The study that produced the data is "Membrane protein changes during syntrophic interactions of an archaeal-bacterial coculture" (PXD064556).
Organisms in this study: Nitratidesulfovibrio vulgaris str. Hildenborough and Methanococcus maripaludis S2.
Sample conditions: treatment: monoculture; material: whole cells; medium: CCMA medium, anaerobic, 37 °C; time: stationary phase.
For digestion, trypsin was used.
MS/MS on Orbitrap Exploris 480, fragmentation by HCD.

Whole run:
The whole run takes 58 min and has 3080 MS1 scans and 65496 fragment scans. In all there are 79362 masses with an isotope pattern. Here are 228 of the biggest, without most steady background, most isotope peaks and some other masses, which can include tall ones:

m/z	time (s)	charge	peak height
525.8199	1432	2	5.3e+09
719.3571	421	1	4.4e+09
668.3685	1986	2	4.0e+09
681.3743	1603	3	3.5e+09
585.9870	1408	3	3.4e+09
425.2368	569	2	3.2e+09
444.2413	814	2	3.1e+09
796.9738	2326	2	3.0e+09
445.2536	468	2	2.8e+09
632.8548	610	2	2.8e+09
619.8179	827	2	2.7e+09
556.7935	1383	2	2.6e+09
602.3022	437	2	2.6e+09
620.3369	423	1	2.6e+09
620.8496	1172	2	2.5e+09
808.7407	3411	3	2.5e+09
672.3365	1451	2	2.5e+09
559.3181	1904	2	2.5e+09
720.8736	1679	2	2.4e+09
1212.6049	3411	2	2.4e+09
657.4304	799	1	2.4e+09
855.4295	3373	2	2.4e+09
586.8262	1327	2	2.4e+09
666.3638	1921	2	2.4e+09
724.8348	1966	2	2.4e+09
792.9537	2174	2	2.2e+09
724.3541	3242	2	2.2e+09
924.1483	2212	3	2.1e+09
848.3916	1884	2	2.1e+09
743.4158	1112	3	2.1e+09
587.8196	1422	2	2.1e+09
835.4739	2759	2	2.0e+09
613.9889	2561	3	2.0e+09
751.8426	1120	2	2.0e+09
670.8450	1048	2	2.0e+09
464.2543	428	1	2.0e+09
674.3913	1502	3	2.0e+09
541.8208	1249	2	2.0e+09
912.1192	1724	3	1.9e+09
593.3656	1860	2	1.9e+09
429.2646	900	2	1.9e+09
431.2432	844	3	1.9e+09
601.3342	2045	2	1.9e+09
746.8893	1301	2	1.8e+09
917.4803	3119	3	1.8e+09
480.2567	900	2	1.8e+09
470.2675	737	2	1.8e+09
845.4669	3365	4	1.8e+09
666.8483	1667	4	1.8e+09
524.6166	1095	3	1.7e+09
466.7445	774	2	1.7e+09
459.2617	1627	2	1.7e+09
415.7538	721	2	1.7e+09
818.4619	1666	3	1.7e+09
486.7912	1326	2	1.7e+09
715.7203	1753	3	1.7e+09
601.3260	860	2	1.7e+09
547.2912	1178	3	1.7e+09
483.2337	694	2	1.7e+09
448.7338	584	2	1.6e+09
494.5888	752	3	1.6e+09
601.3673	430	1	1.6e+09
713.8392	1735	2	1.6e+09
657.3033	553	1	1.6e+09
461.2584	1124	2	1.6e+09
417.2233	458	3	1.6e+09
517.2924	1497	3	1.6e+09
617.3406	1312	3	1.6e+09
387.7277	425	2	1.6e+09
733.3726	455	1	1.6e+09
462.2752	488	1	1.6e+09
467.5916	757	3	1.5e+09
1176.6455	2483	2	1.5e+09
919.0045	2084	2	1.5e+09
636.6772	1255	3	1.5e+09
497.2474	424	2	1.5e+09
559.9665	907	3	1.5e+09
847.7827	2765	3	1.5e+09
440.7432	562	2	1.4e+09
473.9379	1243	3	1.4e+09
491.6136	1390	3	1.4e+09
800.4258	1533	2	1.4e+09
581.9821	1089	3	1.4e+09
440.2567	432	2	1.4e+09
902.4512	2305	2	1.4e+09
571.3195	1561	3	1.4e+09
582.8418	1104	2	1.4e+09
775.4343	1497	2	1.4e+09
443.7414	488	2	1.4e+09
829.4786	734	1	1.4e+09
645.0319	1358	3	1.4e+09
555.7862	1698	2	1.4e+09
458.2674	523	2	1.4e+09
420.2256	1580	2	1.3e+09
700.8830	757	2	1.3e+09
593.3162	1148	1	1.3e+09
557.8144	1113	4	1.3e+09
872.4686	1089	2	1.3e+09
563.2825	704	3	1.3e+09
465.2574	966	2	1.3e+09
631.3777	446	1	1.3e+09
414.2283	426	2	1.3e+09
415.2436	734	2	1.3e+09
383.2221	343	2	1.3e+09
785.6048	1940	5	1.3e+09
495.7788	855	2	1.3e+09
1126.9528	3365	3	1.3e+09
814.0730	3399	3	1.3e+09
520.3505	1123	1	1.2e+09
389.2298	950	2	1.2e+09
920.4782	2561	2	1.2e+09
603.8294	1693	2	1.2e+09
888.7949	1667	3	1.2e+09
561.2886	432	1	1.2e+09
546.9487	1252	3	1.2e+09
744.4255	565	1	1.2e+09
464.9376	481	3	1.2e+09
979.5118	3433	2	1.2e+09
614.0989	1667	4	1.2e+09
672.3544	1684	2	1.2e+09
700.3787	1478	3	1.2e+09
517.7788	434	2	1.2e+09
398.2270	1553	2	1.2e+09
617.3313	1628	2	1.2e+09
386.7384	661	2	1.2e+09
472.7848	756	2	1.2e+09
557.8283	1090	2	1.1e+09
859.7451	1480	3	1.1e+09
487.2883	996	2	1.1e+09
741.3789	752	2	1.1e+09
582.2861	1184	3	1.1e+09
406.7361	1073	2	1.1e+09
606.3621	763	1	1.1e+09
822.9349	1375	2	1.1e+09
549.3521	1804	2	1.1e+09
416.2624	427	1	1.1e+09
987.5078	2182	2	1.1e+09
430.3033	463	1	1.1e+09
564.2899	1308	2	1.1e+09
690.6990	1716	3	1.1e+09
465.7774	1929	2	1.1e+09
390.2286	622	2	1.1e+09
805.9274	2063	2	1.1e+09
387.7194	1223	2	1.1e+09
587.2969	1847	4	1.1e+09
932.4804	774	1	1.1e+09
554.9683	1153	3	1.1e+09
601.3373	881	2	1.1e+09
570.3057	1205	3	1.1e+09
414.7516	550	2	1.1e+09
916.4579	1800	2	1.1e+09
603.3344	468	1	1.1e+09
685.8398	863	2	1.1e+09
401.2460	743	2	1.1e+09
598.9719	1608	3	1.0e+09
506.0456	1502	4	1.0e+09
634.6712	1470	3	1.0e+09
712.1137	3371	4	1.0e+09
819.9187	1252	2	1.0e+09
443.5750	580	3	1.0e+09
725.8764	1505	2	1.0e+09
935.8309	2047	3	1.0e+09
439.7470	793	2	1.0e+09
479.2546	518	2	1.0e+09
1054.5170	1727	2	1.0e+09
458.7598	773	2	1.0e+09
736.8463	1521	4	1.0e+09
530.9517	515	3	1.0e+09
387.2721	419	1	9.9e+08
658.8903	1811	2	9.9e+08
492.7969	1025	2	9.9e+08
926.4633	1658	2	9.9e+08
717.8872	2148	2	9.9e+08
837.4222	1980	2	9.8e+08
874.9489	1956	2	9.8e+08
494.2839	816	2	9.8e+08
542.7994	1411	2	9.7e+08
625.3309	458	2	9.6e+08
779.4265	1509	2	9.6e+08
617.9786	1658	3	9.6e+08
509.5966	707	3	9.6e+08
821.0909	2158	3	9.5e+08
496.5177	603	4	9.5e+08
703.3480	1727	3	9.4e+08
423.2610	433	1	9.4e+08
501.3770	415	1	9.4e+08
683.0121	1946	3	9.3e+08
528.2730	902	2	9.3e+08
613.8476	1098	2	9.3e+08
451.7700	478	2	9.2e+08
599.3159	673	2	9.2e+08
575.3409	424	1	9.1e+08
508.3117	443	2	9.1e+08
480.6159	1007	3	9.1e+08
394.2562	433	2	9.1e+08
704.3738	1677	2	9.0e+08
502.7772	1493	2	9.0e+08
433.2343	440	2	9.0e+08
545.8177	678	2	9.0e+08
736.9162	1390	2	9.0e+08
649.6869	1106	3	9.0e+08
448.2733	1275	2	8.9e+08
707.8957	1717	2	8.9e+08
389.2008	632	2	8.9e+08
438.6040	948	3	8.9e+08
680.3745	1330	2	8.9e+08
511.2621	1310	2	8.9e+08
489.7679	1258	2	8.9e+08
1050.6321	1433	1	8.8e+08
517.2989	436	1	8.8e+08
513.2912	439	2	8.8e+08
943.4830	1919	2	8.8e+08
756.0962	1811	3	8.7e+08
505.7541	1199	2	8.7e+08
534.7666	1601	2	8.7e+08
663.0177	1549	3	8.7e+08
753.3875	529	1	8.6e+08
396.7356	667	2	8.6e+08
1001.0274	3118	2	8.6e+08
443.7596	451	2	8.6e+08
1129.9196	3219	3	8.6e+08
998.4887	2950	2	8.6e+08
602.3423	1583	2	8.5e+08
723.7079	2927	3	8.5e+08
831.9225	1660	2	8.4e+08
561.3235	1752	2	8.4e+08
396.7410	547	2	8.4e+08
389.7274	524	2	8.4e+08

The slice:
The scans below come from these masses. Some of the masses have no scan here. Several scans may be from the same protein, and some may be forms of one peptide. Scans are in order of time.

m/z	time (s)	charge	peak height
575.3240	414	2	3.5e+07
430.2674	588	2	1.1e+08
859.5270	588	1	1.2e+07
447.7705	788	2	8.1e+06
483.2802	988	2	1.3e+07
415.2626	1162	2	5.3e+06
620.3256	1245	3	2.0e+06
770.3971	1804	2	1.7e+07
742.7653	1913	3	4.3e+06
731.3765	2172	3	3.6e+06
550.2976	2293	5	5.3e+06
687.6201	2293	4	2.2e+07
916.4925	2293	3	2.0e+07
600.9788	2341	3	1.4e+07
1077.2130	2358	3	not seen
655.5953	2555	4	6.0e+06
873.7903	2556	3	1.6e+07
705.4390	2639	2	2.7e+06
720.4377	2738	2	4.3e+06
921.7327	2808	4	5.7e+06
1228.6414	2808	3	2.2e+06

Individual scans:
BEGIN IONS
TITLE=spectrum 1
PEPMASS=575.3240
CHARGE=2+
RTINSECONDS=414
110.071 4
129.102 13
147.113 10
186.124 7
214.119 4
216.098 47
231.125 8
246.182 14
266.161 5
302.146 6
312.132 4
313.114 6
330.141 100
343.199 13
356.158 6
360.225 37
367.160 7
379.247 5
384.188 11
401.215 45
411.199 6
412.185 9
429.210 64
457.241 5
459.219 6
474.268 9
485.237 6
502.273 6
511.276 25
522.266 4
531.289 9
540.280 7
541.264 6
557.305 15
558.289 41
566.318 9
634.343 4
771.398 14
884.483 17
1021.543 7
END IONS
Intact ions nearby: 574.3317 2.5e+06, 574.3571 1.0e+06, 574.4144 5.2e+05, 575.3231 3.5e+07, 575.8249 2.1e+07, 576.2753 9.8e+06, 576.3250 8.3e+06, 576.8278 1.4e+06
Peptide call: KHIHTEKEK (confidence 99%)
From: Transcriptional regulator GfcR (gfcR, Q6M139)
Matched peaks: {"110.07": "H immonium", "129.10": "y1-H2O", "147.11": "y1", "266.16": "b2", "379.25": "b3", "502.27": "b8++", "511.28": "y8++", "566.32": "precursor-H2O++", "634.34": "y5", "771.40": "y6", "884.48": "y7", "1021.54": "y8"}

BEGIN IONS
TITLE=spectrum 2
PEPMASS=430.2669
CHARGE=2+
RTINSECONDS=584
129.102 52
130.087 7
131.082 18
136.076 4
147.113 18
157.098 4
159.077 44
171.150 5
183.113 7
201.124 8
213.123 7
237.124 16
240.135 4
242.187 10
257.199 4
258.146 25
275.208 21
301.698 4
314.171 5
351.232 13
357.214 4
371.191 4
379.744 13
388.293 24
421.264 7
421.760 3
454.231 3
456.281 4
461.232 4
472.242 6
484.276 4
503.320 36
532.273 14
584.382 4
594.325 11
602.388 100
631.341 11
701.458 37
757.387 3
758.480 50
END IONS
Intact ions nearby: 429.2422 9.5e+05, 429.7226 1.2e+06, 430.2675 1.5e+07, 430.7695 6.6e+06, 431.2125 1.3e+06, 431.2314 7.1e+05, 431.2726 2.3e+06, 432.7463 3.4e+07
Peptide call: TGVVDIKK (confidence 99%)
From: Transcriptional regulator GfcR (gfcR, Q6M139)
Matched peaks: {"129.10": "y1-H2O", "130.09": "y1-NH3", "131.08": "a2", "147.11": "y1", "157.10": "int(GV)", "159.08": "b2", "240.14": "b3-H2O", "242.19": "int(IK)", "257.20": "y2-H2O", "258.15": "b3", "275.21": "y2", "301.70": "y5++", "314.17": "int(VVD)", "351.23": "y6++", "357.21": "b4", "371.19": "int(GVVD)", "379.74": "y7++", "388.29": "y3", "421.26": "precursor-H2O++", "454.23": "b5-H2O", "456.28": "int(VDIK)", "472.24": "b5", "503.32": "y4", "584.38": "y5-H2O", "602.39": "y5", "701.46": "y6", "758.48": "y7"}

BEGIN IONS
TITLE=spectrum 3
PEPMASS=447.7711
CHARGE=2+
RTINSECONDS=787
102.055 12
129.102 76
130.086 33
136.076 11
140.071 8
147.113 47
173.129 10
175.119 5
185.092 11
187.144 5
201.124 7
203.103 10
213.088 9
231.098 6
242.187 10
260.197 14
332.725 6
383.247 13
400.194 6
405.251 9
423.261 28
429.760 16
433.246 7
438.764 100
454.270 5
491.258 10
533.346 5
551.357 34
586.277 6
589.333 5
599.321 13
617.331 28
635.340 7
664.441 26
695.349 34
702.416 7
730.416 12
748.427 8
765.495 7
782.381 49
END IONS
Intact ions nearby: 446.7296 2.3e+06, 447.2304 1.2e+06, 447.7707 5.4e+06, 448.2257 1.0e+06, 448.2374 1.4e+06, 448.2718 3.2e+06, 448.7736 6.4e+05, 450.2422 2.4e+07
Peptide call: ETIKYLK (confidence 99%)
From: Transcriptional regulator GfcR (gfcR, Q6M139)
Matched peaks: {"102.06": "a1", "129.10": "y1-H2O", "130.09": "y1-NH3", "136.08": "Y immonium", "147.11": "y1", "203.10": "a2", "213.09": "b2-H2O", "231.10": "b2", "242.19": "y2-H2O", "260.20": "y2", "332.73": "y5++", "383.25": "y6++", "405.25": "y3-H2O", "423.26": "y3", "438.76": "precursor-H2O++", "454.27": "b4-H2O", "533.35": "y4-H2O", "551.36": "y4", "617.33": "b5-H2O", "635.34": "b5", "664.44": "y5", "730.42": "b6-H2O", "748.43": "b6", "765.50": "y6"}

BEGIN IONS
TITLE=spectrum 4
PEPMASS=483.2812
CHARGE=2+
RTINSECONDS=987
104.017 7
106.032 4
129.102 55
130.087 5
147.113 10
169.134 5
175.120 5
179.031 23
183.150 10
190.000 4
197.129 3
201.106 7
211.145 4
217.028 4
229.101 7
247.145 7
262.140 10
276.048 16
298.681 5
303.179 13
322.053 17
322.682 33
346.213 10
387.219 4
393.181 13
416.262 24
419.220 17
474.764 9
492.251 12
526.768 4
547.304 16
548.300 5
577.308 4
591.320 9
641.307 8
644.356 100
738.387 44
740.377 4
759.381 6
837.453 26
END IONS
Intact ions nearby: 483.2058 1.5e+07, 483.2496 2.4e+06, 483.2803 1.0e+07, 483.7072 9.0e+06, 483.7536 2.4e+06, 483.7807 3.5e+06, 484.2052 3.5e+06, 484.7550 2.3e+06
Peptide call: KVFVVMDK (confidence 99%)
From: Transcriptional regulator GfcR (gfcR, Q6M139)
Matched peaks: {"129.10": "y1-H2O", "130.09": "y1-NH3", "147.11": "y1", "211.15": "b2-NH3", "262.14": "y2", "346.21": "int(VFV)", "393.18": "y3", "474.76": "precursor-NH3++", "492.25": "y4", "591.32": "y5", "738.39": "y6", "837.45": "y7"}

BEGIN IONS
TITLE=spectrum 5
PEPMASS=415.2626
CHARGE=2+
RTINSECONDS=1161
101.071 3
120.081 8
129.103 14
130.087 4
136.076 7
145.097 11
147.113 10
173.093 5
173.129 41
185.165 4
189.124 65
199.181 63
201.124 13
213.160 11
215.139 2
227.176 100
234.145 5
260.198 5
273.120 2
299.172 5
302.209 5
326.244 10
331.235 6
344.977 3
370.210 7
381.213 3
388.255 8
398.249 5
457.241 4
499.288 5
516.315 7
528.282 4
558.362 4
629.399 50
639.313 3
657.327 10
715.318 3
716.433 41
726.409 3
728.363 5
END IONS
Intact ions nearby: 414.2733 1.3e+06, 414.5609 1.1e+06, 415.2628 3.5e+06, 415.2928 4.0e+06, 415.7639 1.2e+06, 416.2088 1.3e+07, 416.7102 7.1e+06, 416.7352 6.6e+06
Peptide call: LSANIALK (confidence 99%)
From: PIN domain-containing protein (MMP1342, Q6LXK8)
Matched peaks: {"129.10": "y1-H2O", "130.09": "y1-NH3", "147.11": "y1", "173.13": "a2", "201.12": "b2", "260.20": "y2", "273.12": "int(SAN)", "299.17": "int(ANI)", "331.24": "y3", "370.21": "int(ANIA)", "499.29": "b5", "558.36": "y5", "629.40": "y6", "716.43": "y7"}
Looks chimeric with: TAEFFSK (2+, m/z 415.21): b2 173.09, y2 234.15, y3 381.21, y4 528.28, y5 657.33, y6 728.36

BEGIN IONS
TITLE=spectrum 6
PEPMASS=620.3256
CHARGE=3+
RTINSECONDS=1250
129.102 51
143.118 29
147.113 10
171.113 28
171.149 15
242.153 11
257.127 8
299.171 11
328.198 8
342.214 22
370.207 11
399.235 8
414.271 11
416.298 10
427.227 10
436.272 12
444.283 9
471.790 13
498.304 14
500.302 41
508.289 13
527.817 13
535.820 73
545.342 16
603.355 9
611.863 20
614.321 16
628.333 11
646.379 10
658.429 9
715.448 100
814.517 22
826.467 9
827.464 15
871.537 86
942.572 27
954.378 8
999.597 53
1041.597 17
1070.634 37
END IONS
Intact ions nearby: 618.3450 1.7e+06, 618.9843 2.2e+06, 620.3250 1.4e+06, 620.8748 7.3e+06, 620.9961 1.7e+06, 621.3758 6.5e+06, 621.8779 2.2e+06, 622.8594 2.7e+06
Peptide call: EFDTHLNDLKEIKEK (confidence 60%) / something else (confidence 40%)
From: Uncharacterized protein (MMP1653, Q6LWQ4), if the peptide is right
Matched peaks: {"129.10": "y1-H2O", "147.11": "y1", "444.28": "y7++", "500.30": "y4-NH3", "614.32": "precursor-H2O+++", "646.38": "y5", "954.38": "b8-H2O"}

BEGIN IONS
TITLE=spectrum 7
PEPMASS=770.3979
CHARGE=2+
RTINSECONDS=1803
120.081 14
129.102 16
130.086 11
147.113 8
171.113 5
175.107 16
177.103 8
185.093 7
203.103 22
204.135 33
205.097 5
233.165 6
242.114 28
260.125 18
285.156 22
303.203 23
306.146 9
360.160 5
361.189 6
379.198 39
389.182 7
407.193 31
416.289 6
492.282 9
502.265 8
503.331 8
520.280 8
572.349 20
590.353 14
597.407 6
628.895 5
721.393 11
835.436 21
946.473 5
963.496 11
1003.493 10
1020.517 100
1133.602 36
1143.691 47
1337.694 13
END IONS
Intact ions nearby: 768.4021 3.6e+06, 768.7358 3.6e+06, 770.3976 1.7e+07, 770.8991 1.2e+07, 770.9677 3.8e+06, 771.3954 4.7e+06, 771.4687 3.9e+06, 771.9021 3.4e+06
Peptide call: TTGFIGQNMSSIVGK (confidence 99%)
From: Transcriptional regulator GfcR (gfcR, Q6M139)
Matched peaks: {"120.08": "F immonium", "129.10": "y1-H2O", "130.09": "y1-NH3", "147.11": "y1", "171.11": "int(IG)", "175.11": "a2", "177.10": "int(GF-CO)", "185.09": "b2-H2O", "203.10": "b2", "204.14": "y2", "205.10": "int(GF)", "242.11": "b3-H2O", "260.13": "b3", "303.20": "y3", "306.15": "int(TGF)", "379.20": "a4", "389.18": "b4-H2O", "407.19": "b4", "416.29": "y4", "492.28": "a5", "502.27": "b5-H2O", "520.28": "b5", "590.35": "y6", "721.39": "y7", "835.44": "y8", "946.47": "y9-NH3", "963.50": "y9", "1003.49": "y10-NH3", "1020.52": "y10", "1133.60": "y11", "1337.69": "y13"}

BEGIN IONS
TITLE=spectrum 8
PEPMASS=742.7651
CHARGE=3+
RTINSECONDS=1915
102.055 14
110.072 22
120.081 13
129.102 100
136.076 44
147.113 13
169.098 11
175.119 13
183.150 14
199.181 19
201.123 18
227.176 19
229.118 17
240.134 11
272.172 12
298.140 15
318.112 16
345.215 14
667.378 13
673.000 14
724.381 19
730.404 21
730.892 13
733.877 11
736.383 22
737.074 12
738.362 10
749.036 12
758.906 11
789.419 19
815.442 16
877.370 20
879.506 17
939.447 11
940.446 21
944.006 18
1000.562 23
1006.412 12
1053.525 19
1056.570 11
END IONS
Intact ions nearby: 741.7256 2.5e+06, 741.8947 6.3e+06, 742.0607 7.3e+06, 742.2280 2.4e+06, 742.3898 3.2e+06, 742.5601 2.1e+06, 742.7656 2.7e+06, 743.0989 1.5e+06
Peptide call: LLLEKIENSNDDSKLILLR (confidence 90%)
From: Uncharacterized protein (MMP1653, Q6LWQ4)
Matched peaks: {"102.06": "E immonium", "175.12": "y1", "199.18": "a2", "227.18": "b2", "667.38": "y17+++", "737.07": "precursor-NH3+++", "758.91": "y13++", "815.44": "y14++", "879.51": "y15++", "944.01": "y16++", "1000.56": "y17++"}

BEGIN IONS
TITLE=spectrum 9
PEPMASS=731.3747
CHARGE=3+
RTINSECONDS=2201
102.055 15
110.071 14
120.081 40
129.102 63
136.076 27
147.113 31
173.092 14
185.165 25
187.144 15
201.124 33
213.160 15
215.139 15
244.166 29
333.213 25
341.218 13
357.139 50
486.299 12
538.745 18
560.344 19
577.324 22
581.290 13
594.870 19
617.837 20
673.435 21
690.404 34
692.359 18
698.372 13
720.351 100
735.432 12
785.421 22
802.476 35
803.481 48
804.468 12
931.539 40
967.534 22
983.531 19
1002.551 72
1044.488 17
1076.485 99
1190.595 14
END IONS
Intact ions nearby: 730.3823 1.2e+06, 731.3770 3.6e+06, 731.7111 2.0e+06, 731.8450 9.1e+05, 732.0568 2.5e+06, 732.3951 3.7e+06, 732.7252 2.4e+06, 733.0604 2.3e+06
Peptide call: LRDMGFPSGDIAEELNISVK with an M+1 precursor (confidence 90%)
From: Transcriptional regulator GfcR (gfcR, Q6M139)
Matched peaks: {"102.06": "E immonium", "120.08": "F immonium", "129.10": "y1-H2O", "147.11": "y1", "201.12": "int(IS)", "215.14": "y4-NH3++", "333.21": "y3", "341.22": "int(LNI)", "357.14": "int(PSGD)", "538.75": "b10++", "560.34": "y5", "673.44": "y6", "692.36": "a6", "720.35": "b6", "802.48": "y7", "803.48": "y7 isotope", "1002.55": "y9", "1076.49": "b10"}

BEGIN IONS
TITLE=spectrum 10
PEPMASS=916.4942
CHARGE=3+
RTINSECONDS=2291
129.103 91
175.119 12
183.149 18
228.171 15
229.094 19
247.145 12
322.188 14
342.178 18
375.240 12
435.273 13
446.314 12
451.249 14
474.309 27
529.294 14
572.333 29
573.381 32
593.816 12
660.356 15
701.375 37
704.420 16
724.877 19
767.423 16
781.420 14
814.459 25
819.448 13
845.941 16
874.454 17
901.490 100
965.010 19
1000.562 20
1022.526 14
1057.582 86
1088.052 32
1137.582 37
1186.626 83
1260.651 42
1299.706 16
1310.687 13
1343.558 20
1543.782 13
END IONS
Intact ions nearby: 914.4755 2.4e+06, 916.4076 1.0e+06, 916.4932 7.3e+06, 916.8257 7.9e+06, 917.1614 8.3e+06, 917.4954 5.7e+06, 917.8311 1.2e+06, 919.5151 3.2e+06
Peptide call: KVFVVMDKSGIDEIEGVSIEHLFR (confidence 99%)
From: Transcriptional regulator GfcR (gfcR, Q6M139)
Matched peaks: {"175.12": "y1", "228.17": "b2", "247.15": "int(VF)", "322.19": "y2", "375.24": "b3", "435.27": "y3", "446.31": "a4", "451.25": "y7++", "474.31": "b4", "529.29": "y9++", "572.33": "y4", "573.38": "b5", "593.82": "y10++", "660.36": "b12++", "701.38": "y5", "704.42": "b6", "724.88": "b13++", "781.42": "b14++", "814.46": "y6", "819.45": "b7", "845.94": "b15++", "874.45": "b16++", "901.49": "y7", "965.01": "y17++", "1000.56": "y8", "1022.53": "y18++", "1057.58": "y9", "1088.05": "y19++", "1137.58": "y20++", "1186.63": "y10", "1260.65": "y22++", "1299.71": "y11", "1543.78": "y13"}

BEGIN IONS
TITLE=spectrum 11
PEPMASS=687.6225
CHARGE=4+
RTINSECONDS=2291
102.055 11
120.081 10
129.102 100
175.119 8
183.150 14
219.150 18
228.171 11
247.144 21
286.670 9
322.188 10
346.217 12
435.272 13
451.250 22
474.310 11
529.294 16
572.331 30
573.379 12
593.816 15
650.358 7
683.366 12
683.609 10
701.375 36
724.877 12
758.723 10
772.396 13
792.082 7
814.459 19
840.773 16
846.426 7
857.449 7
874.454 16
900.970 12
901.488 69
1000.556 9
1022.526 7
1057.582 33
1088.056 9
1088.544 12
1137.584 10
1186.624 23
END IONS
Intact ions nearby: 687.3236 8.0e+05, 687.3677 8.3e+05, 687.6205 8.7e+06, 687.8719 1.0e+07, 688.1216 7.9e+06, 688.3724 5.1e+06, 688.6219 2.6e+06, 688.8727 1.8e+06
The same neutral mass as scan 10, in a different charge state and at about the same time. The peaks in common include that scan's y8, y9, y9++, y10, y10++, y18++, y19++ and y20++.
Peptide call: KVFVVMDKSGIDEIEGVSIEHLFR (confidence 99%)
From: Transcriptional regulator GfcR (gfcR, Q6M139)
Matched peaks: {"102.06": "E immonium", "120.08": "F immonium", "175.12": "y1", "219.15": "int(VF-CO)", "228.17": "b2", "247.14": "int(VF)", "286.67": "y4++", "322.19": "y2", "435.27": "y3", "451.25": "y7++", "474.31": "b4", "529.29": "y9++", "572.33": "y4", "573.38": "b5", "593.82": "y10++", "650.36": "y11++", "683.37": "precursor-NH3++++", "701.38": "y5", "724.88": "b13++", "758.72": "y20+++", "772.40": "y13++", "814.46": "y6", "840.77": "y22+++", "857.45": "y15++", "874.45": "b16++", "900.97": "y16++", "901.49": "y7", "1000.56": "y8", "1022.53": "y18++", "1057.58": "y9", "1088.06": "y19++", "1137.58": "y20++", "1186.62": "y10"}

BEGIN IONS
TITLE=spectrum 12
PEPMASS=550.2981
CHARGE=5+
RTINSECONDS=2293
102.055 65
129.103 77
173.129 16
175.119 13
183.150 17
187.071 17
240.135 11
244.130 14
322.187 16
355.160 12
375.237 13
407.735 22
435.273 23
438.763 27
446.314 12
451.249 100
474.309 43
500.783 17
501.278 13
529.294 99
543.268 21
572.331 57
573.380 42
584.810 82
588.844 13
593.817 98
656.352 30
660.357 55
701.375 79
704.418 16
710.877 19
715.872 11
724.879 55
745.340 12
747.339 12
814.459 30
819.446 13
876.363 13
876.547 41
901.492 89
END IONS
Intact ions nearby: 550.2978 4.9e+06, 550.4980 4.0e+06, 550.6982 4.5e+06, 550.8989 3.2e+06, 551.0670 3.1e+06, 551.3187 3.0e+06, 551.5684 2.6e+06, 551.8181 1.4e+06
The same neutral mass as scan 10, at another charge and at about the same time. Recurring here: scan 10's y3, y4, y5, y6, y7, y7++, y9++ and y10++.
Peptide call: KVFVVMDKSGIDEIEGVSIEHLFR (confidence 99%)
From: Transcriptional regulator GfcR (gfcR, Q6M139)
Matched peaks: {"102.06": "E immonium", "175.12": "y1", "187.07": "int(EG)", "244.13": "int(DK)", "322.19": "y2", "375.24": "b3", "407.74": "y6++", "435.27": "y3", "446.31": "a4", "451.25": "y7++", "474.31": "b4", "500.78": "y8++", "529.29": "y9++", "572.33": "y4", "573.38": "b5", "584.81": "y10-H2O++", "593.82": "y10++", "660.36": "b12++", "701.38": "y5", "704.42": "b6", "715.87": "b13-H2O++", "724.88": "b13++", "814.46": "y6", "819.45": "b7", "901.49": "y7"}

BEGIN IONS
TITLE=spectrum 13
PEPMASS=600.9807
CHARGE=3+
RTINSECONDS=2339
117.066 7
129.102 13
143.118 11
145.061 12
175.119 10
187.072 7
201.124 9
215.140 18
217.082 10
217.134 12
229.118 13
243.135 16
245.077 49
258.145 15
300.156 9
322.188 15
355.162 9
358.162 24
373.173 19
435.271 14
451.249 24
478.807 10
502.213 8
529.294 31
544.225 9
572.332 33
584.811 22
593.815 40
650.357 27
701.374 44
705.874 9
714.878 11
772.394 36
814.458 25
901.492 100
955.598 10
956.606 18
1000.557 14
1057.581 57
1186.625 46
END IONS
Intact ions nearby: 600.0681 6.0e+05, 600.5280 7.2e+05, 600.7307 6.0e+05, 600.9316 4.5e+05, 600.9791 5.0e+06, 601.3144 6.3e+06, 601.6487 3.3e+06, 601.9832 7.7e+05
Against scan 12, this peptide measures about 946.53 Da lighter. Recurring here: that scan's y3, y4, y5, y6, y7, y7++, y9++ and y10++.
Peptide call: SGIDEIEGVSIEHLFR (confidence 99%)
From: Transcriptional regulator GfcR (gfcR, Q6M139)
Matched peaks: {"117.07": "a2", "145.06": "b2", "175.12": "y1", "187.07": "int(EG)", "201.12": "int(SI)", "215.14": "int(EI-CO)", "217.08": "int(DE-CO)", "229.12": "int(ID)", "243.14": "int(EI)", "245.08": "int(DE)", "258.15": "b3", "300.16": "int(IEG)", "322.19": "y2", "355.16": "b4-H2O", "358.16": "int(IDE)", "373.17": "b4", "435.27": "y3", "451.25": "y7++", "502.21": "b5", "529.29": "y9++", "572.33": "y4", "584.81": "y10-H2O++", "593.82": "y10++", "650.36": "y11++", "701.37": "y5", "705.87": "y12-H2O++", "714.88": "y12++", "772.39": "y13++", "814.46": "y6", "901.49": "y7", "1000.56": "y8", "1057.58": "y9", "1186.63": "y10"}

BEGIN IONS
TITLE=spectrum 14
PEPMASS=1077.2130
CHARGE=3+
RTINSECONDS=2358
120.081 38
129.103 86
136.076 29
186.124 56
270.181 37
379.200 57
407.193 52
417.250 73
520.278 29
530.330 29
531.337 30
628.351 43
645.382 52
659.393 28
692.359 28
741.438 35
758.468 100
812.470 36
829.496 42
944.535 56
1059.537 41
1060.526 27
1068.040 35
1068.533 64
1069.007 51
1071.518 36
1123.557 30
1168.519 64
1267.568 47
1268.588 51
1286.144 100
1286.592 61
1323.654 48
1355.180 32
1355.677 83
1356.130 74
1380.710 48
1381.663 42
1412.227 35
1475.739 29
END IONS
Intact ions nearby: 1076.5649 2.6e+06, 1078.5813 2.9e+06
Peptide call: TTGFIGQNMSSIVGKDVIIVDDVM[+15.9949]TSGNSVK with an M+1 precursor (confidence 50%) / TTGFIGQN[+0.9840]MSSIVGKDVIIVDDVM[+15.9949]TSGNSVK (confidence 5%) / something else (confidence 45%)
From: Transcriptional regulator GfcR (gfcR, Q6M139), if the peptide is right
Matched peaks (best match): {"120.08": "F immonium", "129.10": "y1-H2O", "379.20": "a4", "407.19": "b4", "520.28": "b5", "692.36": "y7", "1168.52": "y11", "1355.18": "y26++", "1355.68": "y26++ isotope", "1475.74": "y14-H2O"}

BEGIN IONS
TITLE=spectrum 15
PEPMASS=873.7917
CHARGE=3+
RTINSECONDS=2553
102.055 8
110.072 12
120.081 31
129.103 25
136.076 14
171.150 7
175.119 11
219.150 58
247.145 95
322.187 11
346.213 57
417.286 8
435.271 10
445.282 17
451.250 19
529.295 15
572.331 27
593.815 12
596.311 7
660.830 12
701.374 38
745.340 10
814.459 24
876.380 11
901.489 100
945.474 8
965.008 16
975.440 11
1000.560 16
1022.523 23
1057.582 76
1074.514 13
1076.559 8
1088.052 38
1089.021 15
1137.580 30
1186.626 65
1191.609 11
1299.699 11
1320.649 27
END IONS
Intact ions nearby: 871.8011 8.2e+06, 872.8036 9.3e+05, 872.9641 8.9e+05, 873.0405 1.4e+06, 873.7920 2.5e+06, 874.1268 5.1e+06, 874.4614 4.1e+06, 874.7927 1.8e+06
Compared with scan 12, the neutral mass is about 128.10 Da lighter. Shared peaks include scan 12's y3, y4, y5, y6, y7, y7++, y9++ and y10++. Shifted by that mass, divided by the ion's charge: that scan's b4 to 346.21 (b3 here), b5 to 445.28 (b4 here), b12++ to 596.31 (b11++ here), b13++ to 660.83 (b12++ here).
Peptide call: VFVVMDKSGIDEIEGVSIEHLFR (confidence 99%)
From: Transcriptional regulator GfcR (gfcR, Q6M139)
Matched peaks: {"102.06": "E immonium", "110.07": "H immonium", "120.08": "F immonium", "175.12": "y1", "219.15": "a2", "247.15": "b2", "322.19": "y2", "346.21": "b3", "417.29": "a4", "435.27": "y3", "445.28": "b4", "451.25": "y7++", "529.30": "y9++", "572.33": "y4", "593.82": "y10++", "596.31": "b11++", "660.83": "b12++", "701.37": "y5", "814.46": "y6", "901.49": "y7", "965.01": "y17++", "1000.56": "y8", "1022.52": "y18++", "1057.58": "y9", "1088.05": "y19++", "1137.58": "y20++", "1186.63": "y10", "1191.61": "b11", "1299.70": "y11", "1320.65": "b12"}

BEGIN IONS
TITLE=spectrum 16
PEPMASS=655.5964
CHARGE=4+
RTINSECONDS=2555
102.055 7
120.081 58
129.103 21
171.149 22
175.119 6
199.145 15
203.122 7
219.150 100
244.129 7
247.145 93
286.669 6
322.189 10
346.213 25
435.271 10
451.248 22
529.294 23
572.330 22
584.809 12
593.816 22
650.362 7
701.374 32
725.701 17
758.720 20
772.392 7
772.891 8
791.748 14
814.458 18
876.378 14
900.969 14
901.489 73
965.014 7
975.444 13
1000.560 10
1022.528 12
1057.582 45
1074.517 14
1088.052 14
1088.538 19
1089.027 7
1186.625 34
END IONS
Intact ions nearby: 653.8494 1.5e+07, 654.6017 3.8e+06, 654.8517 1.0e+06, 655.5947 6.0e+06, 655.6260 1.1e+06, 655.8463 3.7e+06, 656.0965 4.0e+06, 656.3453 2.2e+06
The same neutral mass as scan 15, at another charge and at about the same time. The peaks in common include that scan's y8, y9, y9++, y10, y10++, y17++, y18++ and y19++.
Peptide call: VFVVMDKSGIDEIEGVSIEHLFR (confidence 99%)
From: Transcriptional regulator GfcR (gfcR, Q6M139)
Matched peaks: {"102.06": "E immonium", "120.08": "F immonium", "171.15": "int(VV-CO)", "175.12": "y1", "199.15": "int(VV)", "219.15": "a2", "244.13": "int(DK)", "247.15": "b2", "286.67": "y4++", "322.19": "y2", "346.21": "b3", "435.27": "y3", "451.25": "y7++", "529.29": "y9++", "572.33": "y4", "584.81": "y10-H2O++", "593.82": "y10++", "650.36": "y11++", "701.37": "y5", "725.70": "y19+++", "758.72": "y20+++", "772.39": "y13++", "772.89": "b14-H2O++", "791.75": "y21+++", "814.46": "y6", "900.97": "y16++", "901.49": "y7", "965.01": "y17++", "1000.56": "y8", "1022.53": "y18++", "1057.58": "y9", "1088.05": "y19++", "1186.63": "y10"}

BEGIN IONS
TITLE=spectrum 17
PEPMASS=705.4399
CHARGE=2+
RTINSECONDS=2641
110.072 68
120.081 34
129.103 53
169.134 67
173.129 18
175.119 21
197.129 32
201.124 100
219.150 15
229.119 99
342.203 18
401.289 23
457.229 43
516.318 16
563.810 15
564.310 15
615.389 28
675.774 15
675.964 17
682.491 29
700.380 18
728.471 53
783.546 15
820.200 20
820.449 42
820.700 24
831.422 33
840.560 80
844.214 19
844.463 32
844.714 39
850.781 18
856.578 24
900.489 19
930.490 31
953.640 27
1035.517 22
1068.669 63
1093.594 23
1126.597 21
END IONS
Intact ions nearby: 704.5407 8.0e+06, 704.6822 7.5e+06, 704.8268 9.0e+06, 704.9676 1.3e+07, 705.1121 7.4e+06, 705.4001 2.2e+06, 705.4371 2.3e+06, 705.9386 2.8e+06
Peptide call: DLIDIGTPIILVK (confidence 99%)
From: PIN domain-containing protein (MMP1342, Q6LXK8)
Matched peaks: {"129.10": "y1-H2O", "201.12": "a2", "229.12": "b2", "342.20": "b3", "457.23": "b4", "682.49": "y6", "783.55": "y7", "840.56": "y8", "953.64": "y9", "1068.67": "y10"}

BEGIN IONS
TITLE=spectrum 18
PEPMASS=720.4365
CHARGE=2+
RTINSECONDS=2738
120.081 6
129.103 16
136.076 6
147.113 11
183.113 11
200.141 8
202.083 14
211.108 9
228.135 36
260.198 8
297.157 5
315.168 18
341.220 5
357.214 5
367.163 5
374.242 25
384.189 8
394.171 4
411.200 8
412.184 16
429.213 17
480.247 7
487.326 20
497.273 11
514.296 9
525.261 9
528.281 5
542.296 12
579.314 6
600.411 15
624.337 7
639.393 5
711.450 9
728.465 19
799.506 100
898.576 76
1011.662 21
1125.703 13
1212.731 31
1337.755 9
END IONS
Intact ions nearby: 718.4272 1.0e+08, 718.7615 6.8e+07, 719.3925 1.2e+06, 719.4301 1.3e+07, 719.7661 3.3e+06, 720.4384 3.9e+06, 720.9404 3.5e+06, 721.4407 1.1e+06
Peptide call: LNSNLVAQLLNLK (confidence 99%)
From: Uncharacterized protein (MMP1653, Q6LWQ4)
Matched peaks: {"129.10": "y1-H2O", "147.11": "y1", "200.14": "a2", "202.08": "int(NS)", "211.11": "b2-NH3", "228.14": "b2", "260.20": "y2", "297.16": "b3-H2O", "315.17": "b3", "341.22": "int(LLN)", "357.21": "y3-NH3", "374.24": "y3", "411.20": "b4-H2O", "412.18": "b4-NH3", "429.21": "b4", "487.33": "y4", "542.30": "b5", "600.41": "y5", "624.34": "b6-NH3", "711.45": "y6-NH3", "728.47": "y6", "799.51": "y7", "898.58": "y8", "1011.66": "y9", "1125.70": "y10", "1212.73": "y11"}

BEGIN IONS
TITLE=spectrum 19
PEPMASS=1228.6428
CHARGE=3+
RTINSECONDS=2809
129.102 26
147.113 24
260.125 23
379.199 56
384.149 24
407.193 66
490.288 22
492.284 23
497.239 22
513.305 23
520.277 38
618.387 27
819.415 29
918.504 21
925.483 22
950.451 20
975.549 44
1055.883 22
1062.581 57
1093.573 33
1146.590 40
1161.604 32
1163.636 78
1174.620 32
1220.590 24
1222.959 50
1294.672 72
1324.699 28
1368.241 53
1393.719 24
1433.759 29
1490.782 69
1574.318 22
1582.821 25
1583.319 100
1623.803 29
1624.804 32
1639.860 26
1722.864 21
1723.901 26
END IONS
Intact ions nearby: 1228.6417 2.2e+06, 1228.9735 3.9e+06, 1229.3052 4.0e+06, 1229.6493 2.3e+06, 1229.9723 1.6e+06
Compared with scan 7, this peptide measures about 2144.13 Da heavier. The peaks in common include that scan's b3, b4, b5 and y1.
Peptide call: TTGFIGQNMSSIVGKDVIIVDDVMTSGNSVKETIK (confidence 90%)
From: Transcriptional regulator GfcR (gfcR, Q6M139)
Matched peaks: {"129.10": "y1-H2O", "147.11": "y1", "260.13": "b3", "379.20": "a4", "407.19": "b4", "490.29": "y4", "492.28": "a5", "520.28": "b5", "618.39": "y5", "950.45": "b9", "975.55": "y9", "1062.58": "y10", "1146.59": "y11-NH3", "1163.64": "y11", "1174.62": "y22++", "1222.96": "precursor-NH3+++", "1294.67": "y12", "1574.32": "y30-NH3++", "1582.82": "y30++", "1623.80": "y15", "1624.80": "y15 isotope", "1722.86": "y16"}

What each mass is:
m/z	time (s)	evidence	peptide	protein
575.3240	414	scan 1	KHIHTEKEK	gfcR
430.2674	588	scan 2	TGVVDIKK	gfcR
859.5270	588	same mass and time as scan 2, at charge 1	TGVVDIKK	gfcR
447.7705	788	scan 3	ETIKYLK	gfcR
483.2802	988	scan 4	KVFVVMDK	gfcR
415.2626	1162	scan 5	LSANIALK	PIN domain-containing protein (Q6LXK8)
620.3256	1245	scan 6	EFDTHLNDLKEIKEK (uncertain)	Uncharacterized protein (Q6LWQ4), if the peptide is right
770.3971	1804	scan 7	TTGFIGQNMSSIVGK	gfcR
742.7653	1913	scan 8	LLLEKIENSNDDSKLILLR	Uncharacterized protein (Q6LWQ4)
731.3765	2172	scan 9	LRDMGFPSGDIAEELNISVK with an M+1 precursor	gfcR
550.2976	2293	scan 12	KVFVVMDKSGIDEIEGVSIEHLFR	gfcR
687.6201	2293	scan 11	KVFVVMDKSGIDEIEGVSIEHLFR	gfcR
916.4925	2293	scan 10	KVFVVMDKSGIDEIEGVSIEHLFR	gfcR
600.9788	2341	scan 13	SGIDEIEGVSIEHLFR	gfcR
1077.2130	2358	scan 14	TTGFIGQNMSSIVGKDVIIVDDVM[+15.9949]TSGNSVK with an M+1 precursor (uncertain)	gfcR, if the peptide is right
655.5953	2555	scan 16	VFVVMDKSGIDEIEGVSIEHLFR	gfcR
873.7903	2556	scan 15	VFVVMDKSGIDEIEGVSIEHLFR	gfcR
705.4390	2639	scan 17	DLIDIGTPIILVK	PIN domain-containing protein (Q6LXK8)
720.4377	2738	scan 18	LNSNLVAQLLNLK	Uncharacterized protein (Q6LWQ4)
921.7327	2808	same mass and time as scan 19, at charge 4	TTGFIGQNMSSIVGKDVIIVDDVMTSGNSVKETIK	gfcR
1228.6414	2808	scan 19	TTGFIGQNMSSIVGKDVIIVDDVMTSGNSVKETIK	gfcR

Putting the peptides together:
- Scans 1, 2, 3, 4, 7, 9, 10, 11, 12, 13, 15, 16 and 19: 10 peptides of Transcriptional regulator GfcR (gfcR, Q6M139). These scans cover residues 12-31, 121-167 and 174-205 of its 205 residues. Scan 14 may belong here too.
- Scans 5 and 17: 2 peptides of PIN domain-containing protein (MMP1342, Q6LXK8). These scans cover residues 58-65 and 107-119 of its 131 residues.
- Scans 8 and 18: 2 peptides of Uncharacterized protein (MMP1653, Q6LWQ4). These scans cover residues 973-991 and 1001-1013 of its 1036 residues. Scan 6 may belong here too.